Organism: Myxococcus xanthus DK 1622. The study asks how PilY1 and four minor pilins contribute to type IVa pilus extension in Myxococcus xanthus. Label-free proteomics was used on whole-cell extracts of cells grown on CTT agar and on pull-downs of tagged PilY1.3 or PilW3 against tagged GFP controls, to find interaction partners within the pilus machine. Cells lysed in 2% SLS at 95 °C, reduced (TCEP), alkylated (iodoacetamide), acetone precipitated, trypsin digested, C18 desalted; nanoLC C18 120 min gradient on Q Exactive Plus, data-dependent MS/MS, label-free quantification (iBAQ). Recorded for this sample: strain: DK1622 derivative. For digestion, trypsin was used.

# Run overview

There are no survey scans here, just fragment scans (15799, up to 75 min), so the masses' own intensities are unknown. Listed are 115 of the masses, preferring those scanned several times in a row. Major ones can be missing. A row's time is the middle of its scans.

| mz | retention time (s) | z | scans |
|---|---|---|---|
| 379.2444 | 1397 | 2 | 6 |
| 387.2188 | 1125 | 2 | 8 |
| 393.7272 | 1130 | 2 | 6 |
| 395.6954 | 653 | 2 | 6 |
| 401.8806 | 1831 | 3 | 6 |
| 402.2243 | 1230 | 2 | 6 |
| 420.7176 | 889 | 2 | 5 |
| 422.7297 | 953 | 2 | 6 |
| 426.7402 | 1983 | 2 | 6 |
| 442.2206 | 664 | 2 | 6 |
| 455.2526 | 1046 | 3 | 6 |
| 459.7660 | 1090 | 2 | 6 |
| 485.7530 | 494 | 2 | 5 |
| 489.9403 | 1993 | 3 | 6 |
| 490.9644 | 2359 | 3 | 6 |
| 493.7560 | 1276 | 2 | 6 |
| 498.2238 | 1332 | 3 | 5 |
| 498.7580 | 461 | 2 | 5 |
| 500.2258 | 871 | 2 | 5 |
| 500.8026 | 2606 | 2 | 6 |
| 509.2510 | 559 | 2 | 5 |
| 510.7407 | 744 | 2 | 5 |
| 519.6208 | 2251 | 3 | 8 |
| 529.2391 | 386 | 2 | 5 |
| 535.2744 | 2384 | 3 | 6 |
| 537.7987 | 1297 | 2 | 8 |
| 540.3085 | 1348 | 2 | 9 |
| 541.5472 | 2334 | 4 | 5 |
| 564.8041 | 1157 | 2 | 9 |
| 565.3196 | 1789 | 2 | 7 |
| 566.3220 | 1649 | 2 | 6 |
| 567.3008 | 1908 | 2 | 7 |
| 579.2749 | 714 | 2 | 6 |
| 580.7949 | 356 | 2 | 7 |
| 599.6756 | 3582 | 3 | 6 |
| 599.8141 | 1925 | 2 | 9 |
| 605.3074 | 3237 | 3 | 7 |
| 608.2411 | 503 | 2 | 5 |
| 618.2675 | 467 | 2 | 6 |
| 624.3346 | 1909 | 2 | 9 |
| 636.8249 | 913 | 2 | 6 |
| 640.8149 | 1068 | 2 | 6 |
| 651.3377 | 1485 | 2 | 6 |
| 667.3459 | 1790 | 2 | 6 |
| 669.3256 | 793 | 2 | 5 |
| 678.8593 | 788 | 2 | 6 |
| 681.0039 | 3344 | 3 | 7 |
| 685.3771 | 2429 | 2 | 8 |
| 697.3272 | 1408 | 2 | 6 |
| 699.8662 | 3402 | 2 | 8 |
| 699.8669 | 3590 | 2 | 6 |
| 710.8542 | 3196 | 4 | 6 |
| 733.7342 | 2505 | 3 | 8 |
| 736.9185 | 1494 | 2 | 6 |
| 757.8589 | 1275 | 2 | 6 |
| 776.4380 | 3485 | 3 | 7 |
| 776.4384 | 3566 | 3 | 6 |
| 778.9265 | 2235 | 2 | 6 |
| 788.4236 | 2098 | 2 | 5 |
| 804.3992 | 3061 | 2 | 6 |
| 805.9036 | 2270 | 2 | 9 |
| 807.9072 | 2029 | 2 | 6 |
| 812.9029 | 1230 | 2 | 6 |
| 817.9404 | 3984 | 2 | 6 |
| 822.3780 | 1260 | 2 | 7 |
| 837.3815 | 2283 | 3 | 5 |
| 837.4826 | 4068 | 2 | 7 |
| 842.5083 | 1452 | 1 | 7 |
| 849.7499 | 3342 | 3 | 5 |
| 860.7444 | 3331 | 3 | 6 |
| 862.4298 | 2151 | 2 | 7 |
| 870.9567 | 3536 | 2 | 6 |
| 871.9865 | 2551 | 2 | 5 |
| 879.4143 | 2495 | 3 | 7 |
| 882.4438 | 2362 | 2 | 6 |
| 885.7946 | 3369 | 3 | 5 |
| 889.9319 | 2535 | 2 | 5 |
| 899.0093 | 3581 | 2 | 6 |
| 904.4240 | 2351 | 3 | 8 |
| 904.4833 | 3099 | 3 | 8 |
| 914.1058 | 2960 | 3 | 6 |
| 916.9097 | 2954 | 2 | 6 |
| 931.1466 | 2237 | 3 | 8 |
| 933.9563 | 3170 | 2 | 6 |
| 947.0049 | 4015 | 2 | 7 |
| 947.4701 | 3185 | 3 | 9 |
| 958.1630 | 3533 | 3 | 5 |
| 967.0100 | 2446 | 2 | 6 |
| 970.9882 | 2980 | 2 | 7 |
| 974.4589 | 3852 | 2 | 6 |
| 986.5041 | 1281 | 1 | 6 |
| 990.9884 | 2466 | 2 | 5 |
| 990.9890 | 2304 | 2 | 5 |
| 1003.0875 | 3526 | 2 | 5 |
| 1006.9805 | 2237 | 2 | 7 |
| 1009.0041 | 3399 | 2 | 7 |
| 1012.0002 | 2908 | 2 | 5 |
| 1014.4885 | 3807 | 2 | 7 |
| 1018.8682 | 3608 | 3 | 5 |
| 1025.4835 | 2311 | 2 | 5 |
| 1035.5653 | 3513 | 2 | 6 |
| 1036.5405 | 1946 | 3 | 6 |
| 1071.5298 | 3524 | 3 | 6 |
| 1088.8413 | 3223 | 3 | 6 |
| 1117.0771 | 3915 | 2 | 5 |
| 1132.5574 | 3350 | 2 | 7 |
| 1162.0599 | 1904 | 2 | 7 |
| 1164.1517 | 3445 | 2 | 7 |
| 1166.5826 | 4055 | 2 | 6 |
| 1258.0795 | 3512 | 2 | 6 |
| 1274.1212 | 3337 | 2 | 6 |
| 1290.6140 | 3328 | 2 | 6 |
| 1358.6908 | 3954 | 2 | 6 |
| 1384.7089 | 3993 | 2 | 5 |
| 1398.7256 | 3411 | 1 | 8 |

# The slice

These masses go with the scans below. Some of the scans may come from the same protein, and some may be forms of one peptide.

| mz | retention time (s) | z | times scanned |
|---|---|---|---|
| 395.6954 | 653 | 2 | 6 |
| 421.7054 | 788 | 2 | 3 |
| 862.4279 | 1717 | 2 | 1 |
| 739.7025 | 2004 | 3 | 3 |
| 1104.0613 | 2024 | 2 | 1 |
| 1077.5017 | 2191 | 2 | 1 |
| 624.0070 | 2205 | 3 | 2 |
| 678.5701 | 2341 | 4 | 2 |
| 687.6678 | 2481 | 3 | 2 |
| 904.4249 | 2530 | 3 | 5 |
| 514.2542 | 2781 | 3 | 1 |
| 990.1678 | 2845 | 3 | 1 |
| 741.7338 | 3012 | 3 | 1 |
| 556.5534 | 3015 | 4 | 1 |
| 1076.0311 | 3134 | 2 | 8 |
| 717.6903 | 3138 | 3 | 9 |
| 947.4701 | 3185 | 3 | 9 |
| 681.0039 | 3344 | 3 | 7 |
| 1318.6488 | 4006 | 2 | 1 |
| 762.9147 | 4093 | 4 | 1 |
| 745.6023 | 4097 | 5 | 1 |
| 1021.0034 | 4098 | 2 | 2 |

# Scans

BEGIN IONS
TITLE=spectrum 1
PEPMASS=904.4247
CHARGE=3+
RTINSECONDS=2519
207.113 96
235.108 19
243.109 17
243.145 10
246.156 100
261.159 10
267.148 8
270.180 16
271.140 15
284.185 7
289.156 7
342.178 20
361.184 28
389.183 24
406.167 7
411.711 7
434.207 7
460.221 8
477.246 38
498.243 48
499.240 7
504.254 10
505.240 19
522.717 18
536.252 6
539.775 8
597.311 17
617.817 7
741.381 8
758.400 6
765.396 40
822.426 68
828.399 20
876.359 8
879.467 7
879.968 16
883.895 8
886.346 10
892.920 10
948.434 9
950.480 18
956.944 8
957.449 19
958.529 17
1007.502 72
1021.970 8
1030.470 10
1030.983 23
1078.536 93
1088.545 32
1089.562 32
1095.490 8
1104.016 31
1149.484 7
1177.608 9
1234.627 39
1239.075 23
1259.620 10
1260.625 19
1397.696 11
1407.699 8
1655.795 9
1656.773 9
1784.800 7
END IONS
Best candidate: AYGGGVFFQEGSNYGVAGQGPAVHDAR, 0.99
Interpreted peaks: 246.16 y(2) | 361.18 y(3) | 498.24 y(4) | 597.31 y(5) | 765.40 y(7) | 822.43 y(8) | 411.71 y(8)++ | 950.48 y(9) | 1007.50 y(10) | 504.25 y(10)++ | 1078.54 y(11) | 539.78 y(11)++ | 1177.61 y(12) | 1234.63 y(13) | 617.82 y(13)++ | 1397.70 y(14) | 1655.80 y(17) | 828.40 y(17)++ | 892.92 y(18)++ | 956.94 y(19)++ | 1030.47 y(20)++ | 1104.02 y(21)++ | 1239.08 y(25)++ | 235.11 b(2) | 406.17 b(5) | 505.24 b(6) | 948.43 y(19)-NH3++ | 1021.97 y(20)-NH3++ | 1095.49 b(11)-H2O | 207.11 a(2) | 477.25 a(6) | 243.11 int. GQG | 271.14 int. GGGV

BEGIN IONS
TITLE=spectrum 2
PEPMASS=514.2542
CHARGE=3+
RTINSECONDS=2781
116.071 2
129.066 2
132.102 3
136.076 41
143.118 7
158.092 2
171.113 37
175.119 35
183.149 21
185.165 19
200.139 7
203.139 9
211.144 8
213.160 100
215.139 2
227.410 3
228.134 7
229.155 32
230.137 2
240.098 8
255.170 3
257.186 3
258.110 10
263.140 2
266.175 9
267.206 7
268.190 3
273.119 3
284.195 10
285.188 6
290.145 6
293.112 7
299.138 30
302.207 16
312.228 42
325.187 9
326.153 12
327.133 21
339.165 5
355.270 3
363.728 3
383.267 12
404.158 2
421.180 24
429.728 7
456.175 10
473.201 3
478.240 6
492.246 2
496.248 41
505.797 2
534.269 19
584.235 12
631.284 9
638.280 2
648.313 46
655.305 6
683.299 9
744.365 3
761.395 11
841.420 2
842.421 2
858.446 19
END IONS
Best candidate: YYEQVPLNLMDR, 0.99
Interpreted peaks: 175.12 y(1) | 290.15 y(2) | 534.27 y(4) | 648.31 y(5) | 761.40 y(6) | 858.45 y(7) | 429.73 y(7)++ | 327.13 b(2) | 456.18 b(3) | 584.24 b(4) | 683.30 b(5) | 158.09 y(1)-NH3 | 273.12 y(2)-NH3 | 404.16 y(3)-NH3 | 631.28 y(5)-NH3 | 744.37 y(6)-NH3 | 841.42 y(7)-NH3 | 299.14 a(2) | 655.31 a(5) | 325.19 int. QVP | 136.08 imm. Y

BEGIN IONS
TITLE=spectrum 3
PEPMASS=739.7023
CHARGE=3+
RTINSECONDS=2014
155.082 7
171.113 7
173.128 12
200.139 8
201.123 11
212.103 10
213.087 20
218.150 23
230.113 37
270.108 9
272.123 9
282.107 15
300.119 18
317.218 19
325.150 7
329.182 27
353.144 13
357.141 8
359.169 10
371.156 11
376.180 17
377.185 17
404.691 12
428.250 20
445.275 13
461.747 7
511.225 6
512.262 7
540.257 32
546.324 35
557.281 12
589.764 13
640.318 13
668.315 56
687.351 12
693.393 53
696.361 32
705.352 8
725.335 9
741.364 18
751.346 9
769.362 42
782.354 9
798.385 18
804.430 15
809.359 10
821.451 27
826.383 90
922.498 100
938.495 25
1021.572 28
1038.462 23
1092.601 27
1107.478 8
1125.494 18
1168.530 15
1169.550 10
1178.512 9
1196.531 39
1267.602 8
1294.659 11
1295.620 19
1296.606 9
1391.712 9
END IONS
Best candidate: RYGYQTGPDSAVTQFTQVAK, 0.99
Interpreted peaks: 218.15 y(2) | 317.22 y(3) | 445.28 y(4) | 546.32 y(5) | 693.39 y(6) | 821.45 y(7) | 922.50 y(8) | 1021.57 y(9) | 1092.60 y(10) | 1294.66 y(12) | 1391.71 y(13) | 696.36 y(13)++ | 540.26 b(4) | 668.32 b(5) | 769.36 b(6) | 826.38 b(7) | 1038.46 b(9) | 1125.49 b(10) | 1196.53 b(11) | 200.14 y(2)-H2O | 201.12 y(2)-NH3 | 428.25 y(4)-NH3 | 804.43 y(7)-NH3 | 687.35 y(13)-H2O++ | 751.35 b(6)-H2O | 376.18 b(6)-H2O++ | 809.36 b(7)-NH3 | 404.69 b(7)-H2O++ | 511.23 b(9)-NH3++ | 1107.48 b(10)-H2O | 1178.51 b(11)-H2O | 589.76 b(11)-H2O++ | 512.26 a(4) | 640.32 a(5) | 741.36 a(6) | 798.39 a(7) | 1168.53 a(11) | 155.08 int. GP | 171.11 int. AV | 212.10 int. QT-H2O | 213.09 int. PD | 230.11 int. QT | 270.11 int. GPD | 282.11 int. PDS-H2O | 300.12 int. PDS | 329.18 int. VTQ | 357.14 int. GPDS | 359.17 int. TQF-H2O | 371.16 int. TGPD | 377.19 int. TQF

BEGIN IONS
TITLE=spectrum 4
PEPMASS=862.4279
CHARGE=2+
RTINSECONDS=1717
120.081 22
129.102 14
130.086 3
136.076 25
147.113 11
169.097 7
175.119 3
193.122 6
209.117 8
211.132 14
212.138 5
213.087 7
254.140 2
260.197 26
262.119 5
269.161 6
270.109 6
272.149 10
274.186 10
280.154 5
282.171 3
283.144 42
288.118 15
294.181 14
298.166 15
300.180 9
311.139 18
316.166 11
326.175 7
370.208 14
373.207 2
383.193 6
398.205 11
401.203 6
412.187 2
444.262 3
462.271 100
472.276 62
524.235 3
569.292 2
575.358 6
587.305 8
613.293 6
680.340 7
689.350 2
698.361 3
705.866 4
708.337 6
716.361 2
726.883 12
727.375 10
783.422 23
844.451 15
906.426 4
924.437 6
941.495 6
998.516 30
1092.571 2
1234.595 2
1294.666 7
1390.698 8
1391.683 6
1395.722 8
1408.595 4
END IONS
Best candidate: FYTGGTVGGTPVDPDIK, 0.99
Interpreted peaks: 147.11 y(1) | 260.20 y(2) | 472.28 y(4) | 587.31 y(5) | 783.42 y(7) | 941.50 y(9) | 998.52 y(10) | 311.14 b(2) | 412.19 b(3) | 129.10 y(1)-H2O | 130.09 y(1)-NH3 | 569.29 y(5)-H2O | 1294.67 y(14)-H2O | 1395.72 y(15)-H2O | 698.36 y(15)-H2O++ | 708.34 b(7)-H2O | 283.14 a(2) | 213.09 int. DP | 524.24 int. PVDPD | 120.08 imm. F | 136.08 imm. Y

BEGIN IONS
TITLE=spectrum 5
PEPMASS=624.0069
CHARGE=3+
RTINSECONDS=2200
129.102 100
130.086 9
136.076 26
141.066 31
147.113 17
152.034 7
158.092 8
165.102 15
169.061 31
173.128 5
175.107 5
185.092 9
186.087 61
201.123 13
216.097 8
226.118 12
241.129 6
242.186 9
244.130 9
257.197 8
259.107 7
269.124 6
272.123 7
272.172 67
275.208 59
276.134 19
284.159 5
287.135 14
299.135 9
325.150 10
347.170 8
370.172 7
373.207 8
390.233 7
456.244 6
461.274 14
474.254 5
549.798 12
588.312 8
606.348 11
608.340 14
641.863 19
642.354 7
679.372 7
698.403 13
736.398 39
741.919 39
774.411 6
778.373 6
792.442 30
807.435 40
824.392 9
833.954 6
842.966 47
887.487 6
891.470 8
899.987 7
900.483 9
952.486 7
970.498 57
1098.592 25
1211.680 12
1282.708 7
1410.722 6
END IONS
Best candidate: ANTTSLALKYAGAFADKK, 0.99
Interpreted peaks: 147.11 y(1) | 275.21 y(2) | 390.23 y(3) | 461.27 y(4) | 608.34 y(5) | 679.37 y(6) | 736.40 y(7) | 807.44 y(8) | 970.50 y(9) | 1098.59 y(10) | 549.80 y(10)++ | 1211.68 y(11) | 606.35 y(11)++ | 1282.71 y(12) | 641.86 y(12)++ | 698.40 y(13)++ | 741.92 y(14)++ | 792.44 y(15)++ | 842.97 y(16)++ | 899.99 y(17)++ | 186.09 b(2) | 287.14 b(3) | 129.10 y(1)-H2O | 130.09 y(1)-NH3 | 257.20 y(2)-H2O | 373.21 y(3)-NH3 | 952.49 y(9)-H2O | 833.95 y(16)-H2O++ | 891.47 y(17)-NH3++ | 169.06 b(2)-NH3 | 269.12 b(3)-H2O | 370.17 b(4)-H2O | 158.09 a(2) | 173.13 int. SL-CO | 201.12 int. SL | 216.10 int. NT | 242.19 int. LK | 244.13 int. DK | 276.13 int. GAF | 347.17 int. AGAF | 136.08 imm. Y | 900.48 y(17)++ M+1

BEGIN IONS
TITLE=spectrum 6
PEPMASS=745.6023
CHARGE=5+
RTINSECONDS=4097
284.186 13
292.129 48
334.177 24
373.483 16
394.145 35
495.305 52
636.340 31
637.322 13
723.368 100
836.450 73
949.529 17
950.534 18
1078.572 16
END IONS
Best candidate: YQANAKATYLLNALGTHVFKAGVDVELLSFDQVK, 0.60
Interpreted peaks: 636.34 y(5) | 723.37 y(6) | 836.45 y(7) | 949.53 y(8) | 1078.57 y(9) | 292.13 b(2) | 950.53 y(8) M+1

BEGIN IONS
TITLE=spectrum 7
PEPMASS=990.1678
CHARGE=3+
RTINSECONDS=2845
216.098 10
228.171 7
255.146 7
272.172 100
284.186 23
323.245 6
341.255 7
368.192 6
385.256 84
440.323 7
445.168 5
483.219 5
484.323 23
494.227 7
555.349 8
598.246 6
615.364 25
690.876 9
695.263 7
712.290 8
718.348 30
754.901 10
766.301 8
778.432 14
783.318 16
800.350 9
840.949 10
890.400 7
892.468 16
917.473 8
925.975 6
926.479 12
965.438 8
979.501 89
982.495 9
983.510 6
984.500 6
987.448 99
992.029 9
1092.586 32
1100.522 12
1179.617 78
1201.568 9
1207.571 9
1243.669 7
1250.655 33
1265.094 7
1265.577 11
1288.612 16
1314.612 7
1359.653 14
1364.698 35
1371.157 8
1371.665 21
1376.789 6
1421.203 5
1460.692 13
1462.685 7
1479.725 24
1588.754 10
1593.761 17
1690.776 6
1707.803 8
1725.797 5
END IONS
Best candidate: KVLVDANLGWFHQTASTLPGDGSNLGDR, 0.98
Interpreted peaks: 718.35 y(7) | 890.40 y(9) | 987.45 y(10) | 494.23 y(10)++ | 1100.52 y(11) | 1201.57 y(12) | 1288.61 y(13) | 1359.65 y(14) | 1460.69 y(15) | 1588.75 y(16) | 1725.80 y(17) | 1207.57 y(23)++ | 1265.09 y(24)++ | 1314.61 y(25)++ | 1371.16 y(26)++ | 228.17 b(2) | 341.26 b(3) | 440.32 b(4) | 555.35 b(5) | 1243.67 b(11) | 690.88 b(12)++ | 754.90 b(13)++ | 840.95 b(15)++ | 1707.80 y(17)-H2O | 323.25 b(3)-H2O | 925.98 b(17)-H2O++ | 926.48 b(17)-NH3++ | 984.50 parent-NH3+++ | 1371.67 y(26)++ M+1
Probably co-isolated: GLTNNDNASISNYMVLPR (2+), giving 272.17 y(2) | 385.26 y(3) | 484.32 y(4) | 615.36 y(5) | 778.43 y(6) | 800.35 b(8) | 892.47 y(7) | 979.50 y(8) | 1092.59 y(9) | 1179.62 y(10) | 1250.66 y(11) | 1364.70 y(12) | 1479.73 y(13) | 1593.76 y(14)

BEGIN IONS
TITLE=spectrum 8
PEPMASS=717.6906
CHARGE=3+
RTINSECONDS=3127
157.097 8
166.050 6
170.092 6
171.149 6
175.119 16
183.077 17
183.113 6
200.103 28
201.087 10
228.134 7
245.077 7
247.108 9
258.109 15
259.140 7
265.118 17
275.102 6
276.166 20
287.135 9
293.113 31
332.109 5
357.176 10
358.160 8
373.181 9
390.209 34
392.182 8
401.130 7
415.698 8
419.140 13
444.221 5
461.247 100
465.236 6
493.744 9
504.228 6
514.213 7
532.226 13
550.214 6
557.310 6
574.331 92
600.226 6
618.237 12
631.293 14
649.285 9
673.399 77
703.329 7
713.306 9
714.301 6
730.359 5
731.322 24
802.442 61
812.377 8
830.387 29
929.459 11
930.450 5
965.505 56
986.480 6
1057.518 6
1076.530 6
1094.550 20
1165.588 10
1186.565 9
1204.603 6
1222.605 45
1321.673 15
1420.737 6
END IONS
Best candidate: AQSSDEIVVGAEYEVLANTR, 0.99
Interpreted peaks: 175.12 y(1) | 276.17 y(2) | 390.21 y(3) | 461.25 y(4) | 574.33 y(5) | 673.40 y(6) | 802.44 y(7) | 965.51 y(8) | 1094.55 y(9) | 1165.59 y(10) | 1222.61 y(11) | 1321.67 y(12) | 1420.74 y(13) | 200.10 b(2) | 287.14 b(3) | 618.24 b(6) | 731.32 b(7) | 830.39 b(8) | 929.46 b(9) | 986.48 b(10) | 1057.52 b(11) | 1186.57 b(12) | 373.18 y(3)-NH3 | 444.22 y(4)-NH3 | 557.31 y(5)-NH3 | 1076.53 y(9)-H2O | 1204.60 y(11)-H2O | 183.08 b(2)-NH3 | 600.23 b(6)-H2O | 713.31 b(7)-H2O | 714.30 b(7)-NH3 | 812.38 b(8)-H2O | 259.14 a(3) | 703.33 a(7) | 157.10 int. VG | 201.09 int. AE | 228.13 int. VGA | 245.08 int. DE | 258.11 int. GAE | 265.12 int. EY-CO | 275.10 int. EY-H2O | 293.11 int. EY | 332.11 int. SDE | 357.18 int. VGAE | 358.16 int. DEI | 392.18 int. YEV | 419.14 int. SSDE

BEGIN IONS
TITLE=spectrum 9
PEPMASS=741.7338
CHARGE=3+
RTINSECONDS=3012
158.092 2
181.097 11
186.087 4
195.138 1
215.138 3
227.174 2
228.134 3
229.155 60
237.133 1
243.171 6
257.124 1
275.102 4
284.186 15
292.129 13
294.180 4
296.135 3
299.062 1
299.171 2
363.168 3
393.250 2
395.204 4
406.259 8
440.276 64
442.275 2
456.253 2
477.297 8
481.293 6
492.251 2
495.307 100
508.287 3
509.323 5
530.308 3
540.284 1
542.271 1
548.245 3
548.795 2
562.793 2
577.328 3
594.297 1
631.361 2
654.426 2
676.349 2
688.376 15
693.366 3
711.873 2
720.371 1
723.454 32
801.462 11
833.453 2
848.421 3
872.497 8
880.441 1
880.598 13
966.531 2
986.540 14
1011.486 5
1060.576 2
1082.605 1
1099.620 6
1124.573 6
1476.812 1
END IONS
Best candidate: YQANAKATYLLNALGTHVFK, 0.99
Interpreted peaks: 294.18 y(2) | 393.25 y(3) | 530.31 y(4) | 631.36 y(5) | 688.38 y(6) | 801.46 y(7) | 872.50 y(8) | 986.54 y(9) | 1099.62 y(10) | 1476.81 y(13) | 966.53 y(18)++ | 292.13 b(2) | 363.17 b(3) | 548.25 b(5) | 676.35 b(6) | 848.42 b(8) | 1011.49 b(9) | 1124.57 b(10) | 562.79 b(10)++ | 711.87 b(13)++ | 1082.61 y(10)-NH3 | 275.10 b(2)-NH3 | 257.12 int. ANA | 296.14 int. GTH | 299.17 int. LNA | 395.20 int. GTHV

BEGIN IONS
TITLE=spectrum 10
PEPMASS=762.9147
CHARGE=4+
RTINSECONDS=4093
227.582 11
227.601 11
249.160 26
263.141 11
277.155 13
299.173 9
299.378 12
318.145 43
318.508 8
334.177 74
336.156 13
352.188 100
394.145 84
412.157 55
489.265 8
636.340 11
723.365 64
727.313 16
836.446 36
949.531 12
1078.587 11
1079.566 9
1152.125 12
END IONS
Best candidate: ATYLLNALGTHVFKAGVDVELLSFDQVK, 0.90
Interpreted peaks: 489.27 y(4) | 636.34 y(5) | 723.37 y(6) | 836.45 y(7) | 949.53 y(8) | 1078.59 y(9) | 336.16 b(3) | 318.15 b(3)-H2O | 299.17 int. LNA

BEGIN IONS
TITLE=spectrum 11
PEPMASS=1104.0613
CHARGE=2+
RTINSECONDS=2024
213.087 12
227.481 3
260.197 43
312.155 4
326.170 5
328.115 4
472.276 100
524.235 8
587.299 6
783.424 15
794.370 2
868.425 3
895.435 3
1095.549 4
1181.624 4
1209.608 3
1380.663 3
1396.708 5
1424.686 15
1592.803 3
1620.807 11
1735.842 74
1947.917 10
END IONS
Relative to scan 4, the neutral mass is about 483.27 Da heavier. Recurring here: that scan's y(2), y(4), y(5) and y(7). Moved by the same mass: that scan's b(3) to 895.44 (b(7) here).
Best candidate: NVNRFYTGGTVGGTPVDPDIK, 0.90
Interpreted peaks: 260.20 y(2) | 472.28 y(4) | 587.30 y(5) | 783.42 y(7) | 895.44 b(7) | 1209.61 b(11) | 1424.69 b(14) | 1620.81 b(16) | 1735.84 b(17) | 868.43 b(17)++ | 1947.92 b(19) | 1396.71 y(15)-NH3 | 1095.55 parent-NH3++ | 213.09 int. DP | 312.16 int. PVD | 326.17 int. PDI | 328.12 int. DPD | 524.24 int. PVDPD

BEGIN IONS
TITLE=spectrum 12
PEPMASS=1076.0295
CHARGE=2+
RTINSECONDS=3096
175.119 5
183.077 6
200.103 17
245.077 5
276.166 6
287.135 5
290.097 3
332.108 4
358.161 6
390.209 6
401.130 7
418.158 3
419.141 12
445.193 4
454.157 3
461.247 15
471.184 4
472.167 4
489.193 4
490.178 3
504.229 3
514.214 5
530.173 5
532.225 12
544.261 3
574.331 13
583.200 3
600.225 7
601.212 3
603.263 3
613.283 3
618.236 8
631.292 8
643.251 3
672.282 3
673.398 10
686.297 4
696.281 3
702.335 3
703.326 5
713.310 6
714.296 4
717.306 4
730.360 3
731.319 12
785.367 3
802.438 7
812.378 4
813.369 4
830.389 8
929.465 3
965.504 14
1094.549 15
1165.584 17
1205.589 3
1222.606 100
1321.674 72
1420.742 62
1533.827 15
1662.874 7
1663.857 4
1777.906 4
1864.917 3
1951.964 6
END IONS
Same neutral mass as scan 8, at another charge. The peaks in common include scan 8's y(6), y(7), y(8), y(9), y(10), y(11), y(12) and y(13).
Best candidate: AQSSDEIVVGAEYEVLANTR, 0.99
Interpreted peaks: 175.12 y(1) | 276.17 y(2) | 390.21 y(3) | 461.25 y(4) | 574.33 y(5) | 673.40 y(6) | 802.44 y(7) | 965.50 y(8) | 1094.55 y(9) | 1165.58 y(10) | 1222.61 y(11) | 1321.67 y(12) | 1420.74 y(13) | 1533.83 y(14) | 1662.87 y(15) | 1777.91 y(16) | 1864.92 y(17) | 1951.96 y(18) | 200.10 b(2) | 287.14 b(3) | 489.19 b(5) | 618.24 b(6) | 731.32 b(7) | 830.39 b(8) | 929.47 b(9) | 1205.59 y(11)-NH3 | 183.08 b(2)-NH3 | 471.18 b(5)-H2O | 472.17 b(5)-NH3 | 600.23 b(6)-H2O | 601.21 b(6)-NH3 | 713.31 b(7)-H2O | 714.30 b(7)-NH3 | 812.38 b(8)-H2O | 813.37 b(8)-NH3 | 703.33 a(7) | 245.08 int. DE | 290.10 int. SSD | 332.11 int. SDE | 358.16 int. DEI | 418.16 int. QSSD | 419.14 int. SSDE | 445.19 int. SDEI

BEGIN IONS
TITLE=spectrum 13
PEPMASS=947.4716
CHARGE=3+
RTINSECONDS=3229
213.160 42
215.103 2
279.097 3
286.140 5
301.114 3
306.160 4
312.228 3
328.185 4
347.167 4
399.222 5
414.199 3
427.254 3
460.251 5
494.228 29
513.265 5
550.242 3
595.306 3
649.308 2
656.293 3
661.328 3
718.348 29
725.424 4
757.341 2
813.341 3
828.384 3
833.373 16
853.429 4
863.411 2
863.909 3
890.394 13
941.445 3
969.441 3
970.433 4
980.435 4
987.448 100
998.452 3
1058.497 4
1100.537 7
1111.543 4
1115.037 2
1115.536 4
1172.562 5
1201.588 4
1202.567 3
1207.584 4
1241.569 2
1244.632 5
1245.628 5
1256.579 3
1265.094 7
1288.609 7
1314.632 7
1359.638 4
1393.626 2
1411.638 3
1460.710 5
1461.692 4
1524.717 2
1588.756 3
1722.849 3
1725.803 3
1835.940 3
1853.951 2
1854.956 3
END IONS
Against scan 7, the neutral mass is about 128.09 Da lighter. The peaks in common include that scan's y(13), y(14), y(15), y(16), y(17), y(23)++, y(24)++ and y(25)++. Shifted by that mass: that scan's b(3) to 213.16 (b(2) here), b(4) to 312.23 (b(3) here), b(5) to 427.25 (b(4) here).
Best candidate: VLVDANLGWFHQTASTLPGDGSNLGDR, 0.99
Interpreted peaks: 347.17 y(3) | 460.25 y(4) | 661.33 y(6) | 718.35 y(7) | 833.37 y(8) | 890.39 y(9) | 987.45 y(10) | 494.23 y(10)++ | 1100.54 y(11) | 1201.59 y(12) | 1288.61 y(13) | 1359.64 y(14) | 1460.71 y(15) | 1588.76 y(16) | 1725.80 y(17) | 863.41 y(17)++ | 1058.50 y(20)++ | 1115.04 y(21)++ | 1207.58 y(23)++ | 1265.09 y(24)++ | 1314.63 y(25)++ | 213.16 b(2) | 312.23 b(3) | 427.25 b(4) | 725.42 b(7) | 1853.95 b(17) | 969.44 y(10)-H2O | 970.43 y(10)-NH3 | 1256.58 y(24)-NH3++ | 595.31 b(6)-NH3 | 1722.85 b(16)-H2O | 1835.94 b(17)-H2O | 215.10 int. VD | 286.14 int. VDA | 301.11 int. DAN | 328.19 int. LVD | 399.22 int. LVDA | 414.20 int. DANL | 863.91 y(17)++ M+1 | 1115.54 y(21)++ M+1 | 1854.96 b(17) M+1

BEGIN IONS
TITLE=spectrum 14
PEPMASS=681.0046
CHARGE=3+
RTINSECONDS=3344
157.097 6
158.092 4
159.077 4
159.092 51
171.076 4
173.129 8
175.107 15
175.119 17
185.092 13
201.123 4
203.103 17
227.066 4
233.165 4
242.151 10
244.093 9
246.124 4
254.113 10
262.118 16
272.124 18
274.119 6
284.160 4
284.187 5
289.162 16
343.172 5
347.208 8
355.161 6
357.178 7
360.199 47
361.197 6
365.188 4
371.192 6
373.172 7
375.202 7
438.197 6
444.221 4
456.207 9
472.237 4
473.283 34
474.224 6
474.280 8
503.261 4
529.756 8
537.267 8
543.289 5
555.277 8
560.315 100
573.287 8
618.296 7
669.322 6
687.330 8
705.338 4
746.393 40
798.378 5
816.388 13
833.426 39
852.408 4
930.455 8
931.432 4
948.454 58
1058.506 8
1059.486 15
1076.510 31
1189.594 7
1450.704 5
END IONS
Best candidate: TTSTTVGGFLQDSWSIANR, 0.99
Interpreted peaks: 175.12 y(1) | 289.16 y(2) | 360.20 y(3) | 473.28 y(4) | 560.32 y(5) | 746.39 y(6) | 833.43 y(7) | 948.45 y(8) | 1076.51 y(9) | 1189.59 y(10) | 1450.70 y(13) | 203.10 b(2) | 705.34 b(8) | 852.41 b(9) | 158.09 y(1)-NH3 | 343.17 y(3)-NH3 | 543.29 y(5)-NH3 | 365.19 y(6)-NH3++ | 931.43 y(8)-NH3 | 1058.51 y(9)-H2O | 1059.49 y(9)-NH3 | 529.76 y(9)-H2O++ | 185.09 b(2)-H2O | 272.12 b(3)-H2O | 373.17 b(4)-H2O | 474.22 b(5)-H2O | 573.29 b(6)-H2O | 687.33 b(8)-H2O | 175.11 a(2) | 157.10 int. VG | 173.13 int. TV-CO | 201.12 int. TV | 242.15 int. LQ | 244.09 int. QD | 246.12 int. SW-CO | 262.12 int. GGF | 274.12 int. SW | 357.18 int. LQD | 375.20 int. GGFL | 159.09 imm. W

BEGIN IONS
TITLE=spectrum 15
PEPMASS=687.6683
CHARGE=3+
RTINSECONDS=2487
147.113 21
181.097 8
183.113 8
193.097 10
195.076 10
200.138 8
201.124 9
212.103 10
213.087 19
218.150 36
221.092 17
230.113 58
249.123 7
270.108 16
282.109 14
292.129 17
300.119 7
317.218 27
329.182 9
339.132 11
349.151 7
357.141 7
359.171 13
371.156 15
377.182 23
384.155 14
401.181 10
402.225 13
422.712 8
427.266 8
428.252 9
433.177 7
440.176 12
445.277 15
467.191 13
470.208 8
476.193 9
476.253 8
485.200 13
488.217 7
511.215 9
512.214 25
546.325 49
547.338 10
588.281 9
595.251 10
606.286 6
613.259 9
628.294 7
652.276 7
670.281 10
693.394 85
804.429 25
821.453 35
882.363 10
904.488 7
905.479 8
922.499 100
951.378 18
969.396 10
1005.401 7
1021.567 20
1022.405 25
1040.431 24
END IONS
Compared with scan 3, this peptide measures about 156.10 Da lighter. Recurring here: that scan's y(2), y(3), y(4), y(5), y(6), y(7), y(8) and y(9). Moved by the same mass: that scan's b(4) to 384.16 (b(3) here), b(5) to 512.21 (b(4) here), b(6) to 613.26 (b(5) here), b(7) to 670.28 (b(6) here), b(9) to 882.36 (b(8) here).
Best candidate: YGYQTGPDSAVTQFTQVAK, 0.99
Interpreted peaks: 147.11 y(1) | 218.15 y(2) | 317.22 y(3) | 445.28 y(4) | 546.33 y(5) | 693.39 y(6) | 821.45 y(7) | 922.50 y(8) | 1021.57 y(9) | 221.09 b(2) | 384.16 b(3) | 512.21 b(4) | 613.26 b(5) | 670.28 b(6) | 882.36 b(8) | 969.40 b(9) | 1040.43 b(10) | 200.14 y(2)-H2O | 201.12 y(2)-NH3 | 427.27 y(4)-H2O | 428.25 y(4)-NH3 | 804.43 y(7)-NH3 | 402.23 y(7)-H2O++ | 904.49 y(8)-H2O | 905.48 y(8)-NH3 | 595.25 b(5)-H2O | 652.28 b(6)-H2O | 951.38 b(9)-H2O | 193.10 a(2) | 212.10 int. QT-H2O | 213.09 int. PD | 230.11 int. QT | 249.12 int. FT | 270.11 int. GPD | 282.11 int. PDS-H2O | 292.13 int. YQ | 300.12 int. PDS | 329.18 int. VTQ | 349.15 int. GYQ | 357.14 int. GPDS | 359.17 int. TQF-H2O | 371.16 int. TGPD | 377.18 int. TQF | 476.25 int. VTQF

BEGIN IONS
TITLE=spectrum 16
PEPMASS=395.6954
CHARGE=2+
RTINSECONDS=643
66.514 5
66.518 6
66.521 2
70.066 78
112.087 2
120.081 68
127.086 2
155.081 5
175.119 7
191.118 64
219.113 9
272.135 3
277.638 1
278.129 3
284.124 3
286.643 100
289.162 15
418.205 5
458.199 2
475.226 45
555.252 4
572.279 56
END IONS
Best candidate: AFPGENR, 0.99
Interpreted peaks: 175.12 y(1) | 289.16 y(2) | 418.21 y(3) | 475.23 y(4) | 572.28 y(5) | 286.64 y(5)++ | 219.11 b(2) | 272.14 y(2)-NH3 | 458.20 y(4)-NH3 | 555.25 y(5)-NH3 | 277.64 y(5)-H2O++ | 278.13 y(5)-NH3++ | 191.12 a(2) | 127.09 int. PG-CO | 155.08 int. PG | 284.12 int. PGE | 70.07 imm. P | 112.09 imm. R-NH3 | 120.08 imm. F

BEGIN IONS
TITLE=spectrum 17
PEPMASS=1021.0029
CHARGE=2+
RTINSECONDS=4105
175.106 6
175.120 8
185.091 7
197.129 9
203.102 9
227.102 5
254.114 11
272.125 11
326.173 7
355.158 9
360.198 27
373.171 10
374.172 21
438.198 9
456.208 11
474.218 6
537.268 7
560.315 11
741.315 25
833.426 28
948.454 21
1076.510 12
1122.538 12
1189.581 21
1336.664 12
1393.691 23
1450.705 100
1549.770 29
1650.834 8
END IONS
Same neutral mass as scan 14, at another charge, but 13 min later. The peaks in common include scan 14's y(1), y(3), y(5), y(7), y(8), y(9), y(10) and y(13).
Best candidate: TTSTTVGGFLQDSWSIANR, 0.99
Interpreted peaks: 175.12 y(1) | 360.20 y(3) | 560.32 y(5) | 833.43 y(7) | 948.45 y(8) | 1076.51 y(9) | 1189.58 y(10) | 1336.66 y(11) | 1393.69 y(12) | 1450.71 y(13) | 1549.77 y(14) | 1650.83 y(15) | 203.10 b(2) | 185.09 b(2)-H2O | 272.13 b(3)-H2O | 373.17 b(4)-H2O | 474.22 b(5)-H2O | 175.11 a(2)

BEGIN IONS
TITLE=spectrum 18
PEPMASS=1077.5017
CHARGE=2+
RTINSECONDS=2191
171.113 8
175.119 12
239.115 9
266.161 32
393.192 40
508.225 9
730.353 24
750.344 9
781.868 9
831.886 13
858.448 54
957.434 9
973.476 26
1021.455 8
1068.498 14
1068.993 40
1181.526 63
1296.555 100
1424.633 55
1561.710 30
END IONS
Best candidate: LGASYTHKDMNSVIEDMSR, 0.99
Interpreted peaks: 175.12 y(1) | 393.19 y(3) | 508.23 y(4) | 750.34 y(6) | 1181.53 y(10) | 1296.56 y(11) | 1561.71 y(13) | 831.89 y(14)++ | 171.11 b(2) | 730.35 b(7) | 858.45 b(8) | 973.48 b(9) | 1068.50 parent-H2O++ | 1068.99 parent-NH3++ | 239.12 int. TH | 266.16 int. HK

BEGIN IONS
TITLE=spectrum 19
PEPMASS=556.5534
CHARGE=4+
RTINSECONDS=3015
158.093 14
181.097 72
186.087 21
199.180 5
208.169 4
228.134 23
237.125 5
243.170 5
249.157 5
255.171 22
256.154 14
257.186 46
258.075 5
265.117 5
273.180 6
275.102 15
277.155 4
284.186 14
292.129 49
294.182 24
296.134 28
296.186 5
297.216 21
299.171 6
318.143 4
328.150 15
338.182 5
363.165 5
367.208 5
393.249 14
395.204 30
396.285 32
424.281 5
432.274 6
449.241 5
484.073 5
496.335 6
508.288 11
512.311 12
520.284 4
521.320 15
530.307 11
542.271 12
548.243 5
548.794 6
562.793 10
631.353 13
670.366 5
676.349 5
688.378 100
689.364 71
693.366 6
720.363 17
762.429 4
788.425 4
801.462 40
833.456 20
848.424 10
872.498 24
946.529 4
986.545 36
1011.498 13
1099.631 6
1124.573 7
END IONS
Same neutral mass as scan 9, at another charge and at about the same time. Shared peaks include that scan's y(3), y(4), y(5), y(6), y(7), y(8), y(9) and y(10).
Best candidate: YQANAKATYLLNALGTHVFK, 0.99
Interpreted peaks: 294.18 y(2) | 393.25 y(3) | 530.31 y(4) | 631.35 y(5) | 688.38 y(6) | 801.46 y(7) | 872.50 y(8) | 986.55 y(9) | 1099.63 y(10) | 367.21 y(10)+++ | 292.13 b(2) | 363.17 b(3) | 548.24 b(5) | 676.35 b(6) | 848.42 b(8) | 1011.50 b(9) | 1124.57 b(10) | 562.79 b(10)++ | 277.16 y(2)-NH3 | 670.37 y(6)-H2O | 275.10 b(2)-NH3 | 296.13 int. GTH | 299.17 int. LNA | 338.18 int. THV | 395.20 int. GTHV | 449.24 int. ATYL

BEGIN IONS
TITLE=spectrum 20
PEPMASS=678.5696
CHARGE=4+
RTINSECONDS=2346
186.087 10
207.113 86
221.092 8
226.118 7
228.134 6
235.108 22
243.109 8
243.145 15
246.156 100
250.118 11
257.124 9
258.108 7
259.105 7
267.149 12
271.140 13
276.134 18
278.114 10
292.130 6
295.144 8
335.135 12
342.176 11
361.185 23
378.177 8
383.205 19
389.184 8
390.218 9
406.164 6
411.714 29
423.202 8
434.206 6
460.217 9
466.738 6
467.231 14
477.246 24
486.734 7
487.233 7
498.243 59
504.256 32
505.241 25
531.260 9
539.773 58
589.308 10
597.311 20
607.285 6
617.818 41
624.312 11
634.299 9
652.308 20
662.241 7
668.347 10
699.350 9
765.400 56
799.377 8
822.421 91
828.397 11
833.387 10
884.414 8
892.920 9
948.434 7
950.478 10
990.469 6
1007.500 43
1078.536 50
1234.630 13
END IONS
The same neutral mass as scan 1, at another charge, but 3 min earlier. Recurring here: that scan's y(10), y(10)++, y(11), y(11)++, y(13), y(13)++, y(17)++ and y(18)++.
Best candidate: AYGGGVFFQEGSNYGVAGQGPAVHDAR, 0.99
Interpreted peaks: 246.16 y(2) | 361.19 y(3) | 498.24 y(4) | 597.31 y(5) | 668.35 y(6) | 765.40 y(7) | 383.21 y(7)++ | 822.42 y(8) | 411.71 y(8)++ | 950.48 y(9) | 1007.50 y(10) | 504.26 y(10)++ | 1078.54 y(11) | 539.77 y(11)++ | 589.31 y(12)++ | 1234.63 y(13) | 617.82 y(13)++ | 699.35 y(14)++ | 828.40 y(17)++ | 892.92 y(18)++ | 235.11 b(2) | 292.13 b(3) | 505.24 b(6) | 652.31 b(7) | 799.38 b(8) | 466.74 y(9)-H2O++ | 467.23 y(9)-NH3++ | 990.47 y(10)-NH3 | 531.26 y(11)-NH3++ | 948.43 y(19)-NH3++ | 487.23 b(6)-H2O | 634.30 b(7)-H2O | 207.11 a(2) | 477.25 a(6) | 624.31 a(7) | 186.09 int. GQ | 221.09 int. YG | 226.12 int. GPA | 228.13 int. GVA | 243.11 int. GQG | 250.12 int. NY-CO | 257.12 int. AGQ | 258.11 int. QE | 259.11 int. GSN | 267.15 int. FF-CO | 271.14 int. GGGV | 276.13 int. FQ | 278.11 int. NY | 295.14 int. FF | 335.14 int. NYG | 423.20 int. FFQ | 434.21 int. NYGV

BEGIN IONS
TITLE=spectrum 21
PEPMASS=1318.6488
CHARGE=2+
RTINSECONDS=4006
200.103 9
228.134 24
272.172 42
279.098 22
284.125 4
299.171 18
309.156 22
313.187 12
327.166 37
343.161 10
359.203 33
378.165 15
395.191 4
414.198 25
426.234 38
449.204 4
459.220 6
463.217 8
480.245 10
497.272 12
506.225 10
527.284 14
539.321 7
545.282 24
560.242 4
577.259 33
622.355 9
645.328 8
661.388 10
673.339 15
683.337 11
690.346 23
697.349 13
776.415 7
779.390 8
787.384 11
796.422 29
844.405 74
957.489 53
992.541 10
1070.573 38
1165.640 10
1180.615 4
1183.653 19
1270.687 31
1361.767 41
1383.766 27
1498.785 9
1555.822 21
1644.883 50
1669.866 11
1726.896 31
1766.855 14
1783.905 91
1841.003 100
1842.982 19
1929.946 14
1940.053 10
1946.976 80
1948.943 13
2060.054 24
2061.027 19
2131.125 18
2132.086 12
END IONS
Best candidate: YDVQALYGGNGDLSLLLGNQWSPR, 0.90
Interpreted peaks: 272.17 y(2) | 359.20 y(3) | 545.28 y(4) | 673.34 y(5) | 787.38 y(6) | 844.41 y(7) | 957.49 y(8) | 1070.57 y(9) | 1183.65 y(10) | 1270.69 y(11) | 1383.77 y(12) | 1555.82 y(14) | 1669.87 y(15) | 1726.90 y(16) | 1783.91 y(17) | 1946.98 y(18) | 2060.05 y(19) | 279.10 b(2) | 378.17 b(3) | 506.23 b(4) | 577.26 b(5) | 690.35 b(6) | 1165.64 y(10)-H2O | 1929.95 y(18)-NH3 | 200.10 int. QA | 228.13 int. VQ | 299.17 int. VQA | 313.19 int. QAL | 343.16 int. DVQ | 414.20 int. DVQA

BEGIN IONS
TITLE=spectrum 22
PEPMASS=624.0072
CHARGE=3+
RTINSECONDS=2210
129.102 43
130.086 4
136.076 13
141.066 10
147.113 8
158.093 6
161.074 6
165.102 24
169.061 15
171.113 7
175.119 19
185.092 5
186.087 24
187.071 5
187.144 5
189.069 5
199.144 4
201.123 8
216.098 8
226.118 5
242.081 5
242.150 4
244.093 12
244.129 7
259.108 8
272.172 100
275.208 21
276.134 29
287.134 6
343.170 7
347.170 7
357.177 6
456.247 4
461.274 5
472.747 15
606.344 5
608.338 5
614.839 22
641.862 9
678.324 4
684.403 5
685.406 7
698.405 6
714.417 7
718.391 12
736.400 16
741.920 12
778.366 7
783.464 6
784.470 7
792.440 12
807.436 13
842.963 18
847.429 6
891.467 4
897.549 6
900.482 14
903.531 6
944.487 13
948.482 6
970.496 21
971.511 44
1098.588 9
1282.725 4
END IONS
The same precursor as scan 5 and at about the same time. The peaks in common include that scan's y(10), y(11)++, y(12), y(12)++, y(13)++, y(14)++, y(15)++ and y(16)++.
Best candidate: ANTTSLALKYAGAFADKK, 0.99
Interpreted peaks: 147.11 y(1) | 275.21 y(2) | 461.27 y(4) | 608.34 y(5) | 736.40 y(7) | 807.44 y(8) | 970.50 y(9) | 1098.59 y(10) | 606.34 y(11)++ | 1282.73 y(12) | 641.86 y(12)++ | 698.41 y(13)++ | 741.92 y(14)++ | 792.44 y(15)++ | 842.96 y(16)++ | 186.09 b(2) | 287.13 b(3) | 129.10 y(1)-H2O | 130.09 y(1)-NH3 | 718.39 y(7)-H2O | 891.47 y(17)-NH3++ | 169.06 b(2)-NH3 | 158.09 a(2) | 276.13 int. GAF | 347.17 int. AGAF | 136.08 imm. Y

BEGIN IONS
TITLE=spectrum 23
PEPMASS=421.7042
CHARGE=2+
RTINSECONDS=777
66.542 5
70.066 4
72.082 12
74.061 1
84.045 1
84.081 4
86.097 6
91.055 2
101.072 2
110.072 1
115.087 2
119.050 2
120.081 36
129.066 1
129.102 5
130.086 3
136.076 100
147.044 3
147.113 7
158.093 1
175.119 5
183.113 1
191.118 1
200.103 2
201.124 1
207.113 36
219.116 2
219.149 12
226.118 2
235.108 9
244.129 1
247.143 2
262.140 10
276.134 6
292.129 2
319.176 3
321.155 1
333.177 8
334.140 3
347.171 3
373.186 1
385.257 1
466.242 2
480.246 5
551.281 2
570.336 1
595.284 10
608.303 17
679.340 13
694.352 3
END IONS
Best candidate: YAGAFADK, 0.99
Interpreted peaks: 147.11 y(1) | 262.14 y(2) | 333.18 y(3) | 480.25 y(4) | 551.28 y(5) | 608.30 y(6) | 679.34 y(7) | 235.11 b(2) | 292.13 b(3) | 129.10 y(1)-H2O | 130.09 y(1)-NH3 | 244.13 y(2)-H2O | 207.11 a(2) | 101.07 int. AG-CO | 129.07 int. AG | 200.10 int. AGA | 276.13 int. GAF | 334.14 int. FAD | 347.17 int. AGAF | 84.08 imm. K-NH3 | 120.08 imm. F | 136.08 imm. Y

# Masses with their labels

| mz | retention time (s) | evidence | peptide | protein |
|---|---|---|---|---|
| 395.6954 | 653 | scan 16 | AFPGENR | oar |
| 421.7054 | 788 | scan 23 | YAGAFADK | oar |
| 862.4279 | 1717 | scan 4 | FYTGGTVGGTPVDPDIK | oar |
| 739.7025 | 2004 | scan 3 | RYGYQTGPDSAVTQFTQVAK | oar |
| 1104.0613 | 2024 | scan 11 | NVNRFYTGGTVGGTPVDPDIK | oar |
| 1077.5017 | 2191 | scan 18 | LGASYTHKDMNSVIEDMSR | oar |
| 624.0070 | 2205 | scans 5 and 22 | ANTTSLALKYAGAFADKK | oar |
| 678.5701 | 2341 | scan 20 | AYGGGVFFQEGSNYGVAGQGPAVHDAR | oar |
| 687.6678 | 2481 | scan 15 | YGYQTGPDSAVTQFTQVAK | oar |
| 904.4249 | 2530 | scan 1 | AYGGGVFFQEGSNYGVAGQGPAVHDAR | oar |
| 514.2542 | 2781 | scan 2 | YYEQVPLNLMDR | oar |
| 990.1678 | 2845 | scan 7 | KVLVDANLGWFHQTASTLPGDGSNLGDR | oar |
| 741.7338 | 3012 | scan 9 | YQANAKATYLLNALGTHVFK | oar |
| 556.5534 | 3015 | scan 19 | YQANAKATYLLNALGTHVFK | oar |
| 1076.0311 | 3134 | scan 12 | AQSSDEIVVGAEYEVLANTR | oar |
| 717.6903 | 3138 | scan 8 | AQSSDEIVVGAEYEVLANTR | oar |
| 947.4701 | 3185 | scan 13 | VLVDANLGWFHQTASTLPGDGSNLGDR | oar |
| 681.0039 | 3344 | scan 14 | TTSTTVGGFLQDSWSIANR | oar |
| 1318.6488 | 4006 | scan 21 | YDVQALYGGNGDLSLLLGNQWSPR | oar |
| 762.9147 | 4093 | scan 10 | ATYLLNALGTHVFKAGVDVELLSFDQVK | oar |
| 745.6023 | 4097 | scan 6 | YQANAKATYLLNALGTHVFKAGVDVELLSFDQVK (uncertain) | oar, if the peptide is right |
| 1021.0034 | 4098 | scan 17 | TTSTTVGGFLQDSWSIANR | oar |

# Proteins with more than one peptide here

- Scans 1, 2, 3, 4, 5, 7, 8, 9, 10, 11, 12, 13, 14, 15, 16, 17, 18, 19, 20, 21, 22 and 23: 17 peptides of TonB-dependent transporter Oar (oar, P38370). These scans cover residues 418-462, 525-624, 633-656, 678-696 and 741-800 of its 1061 residues. Scan 6 may belong here too.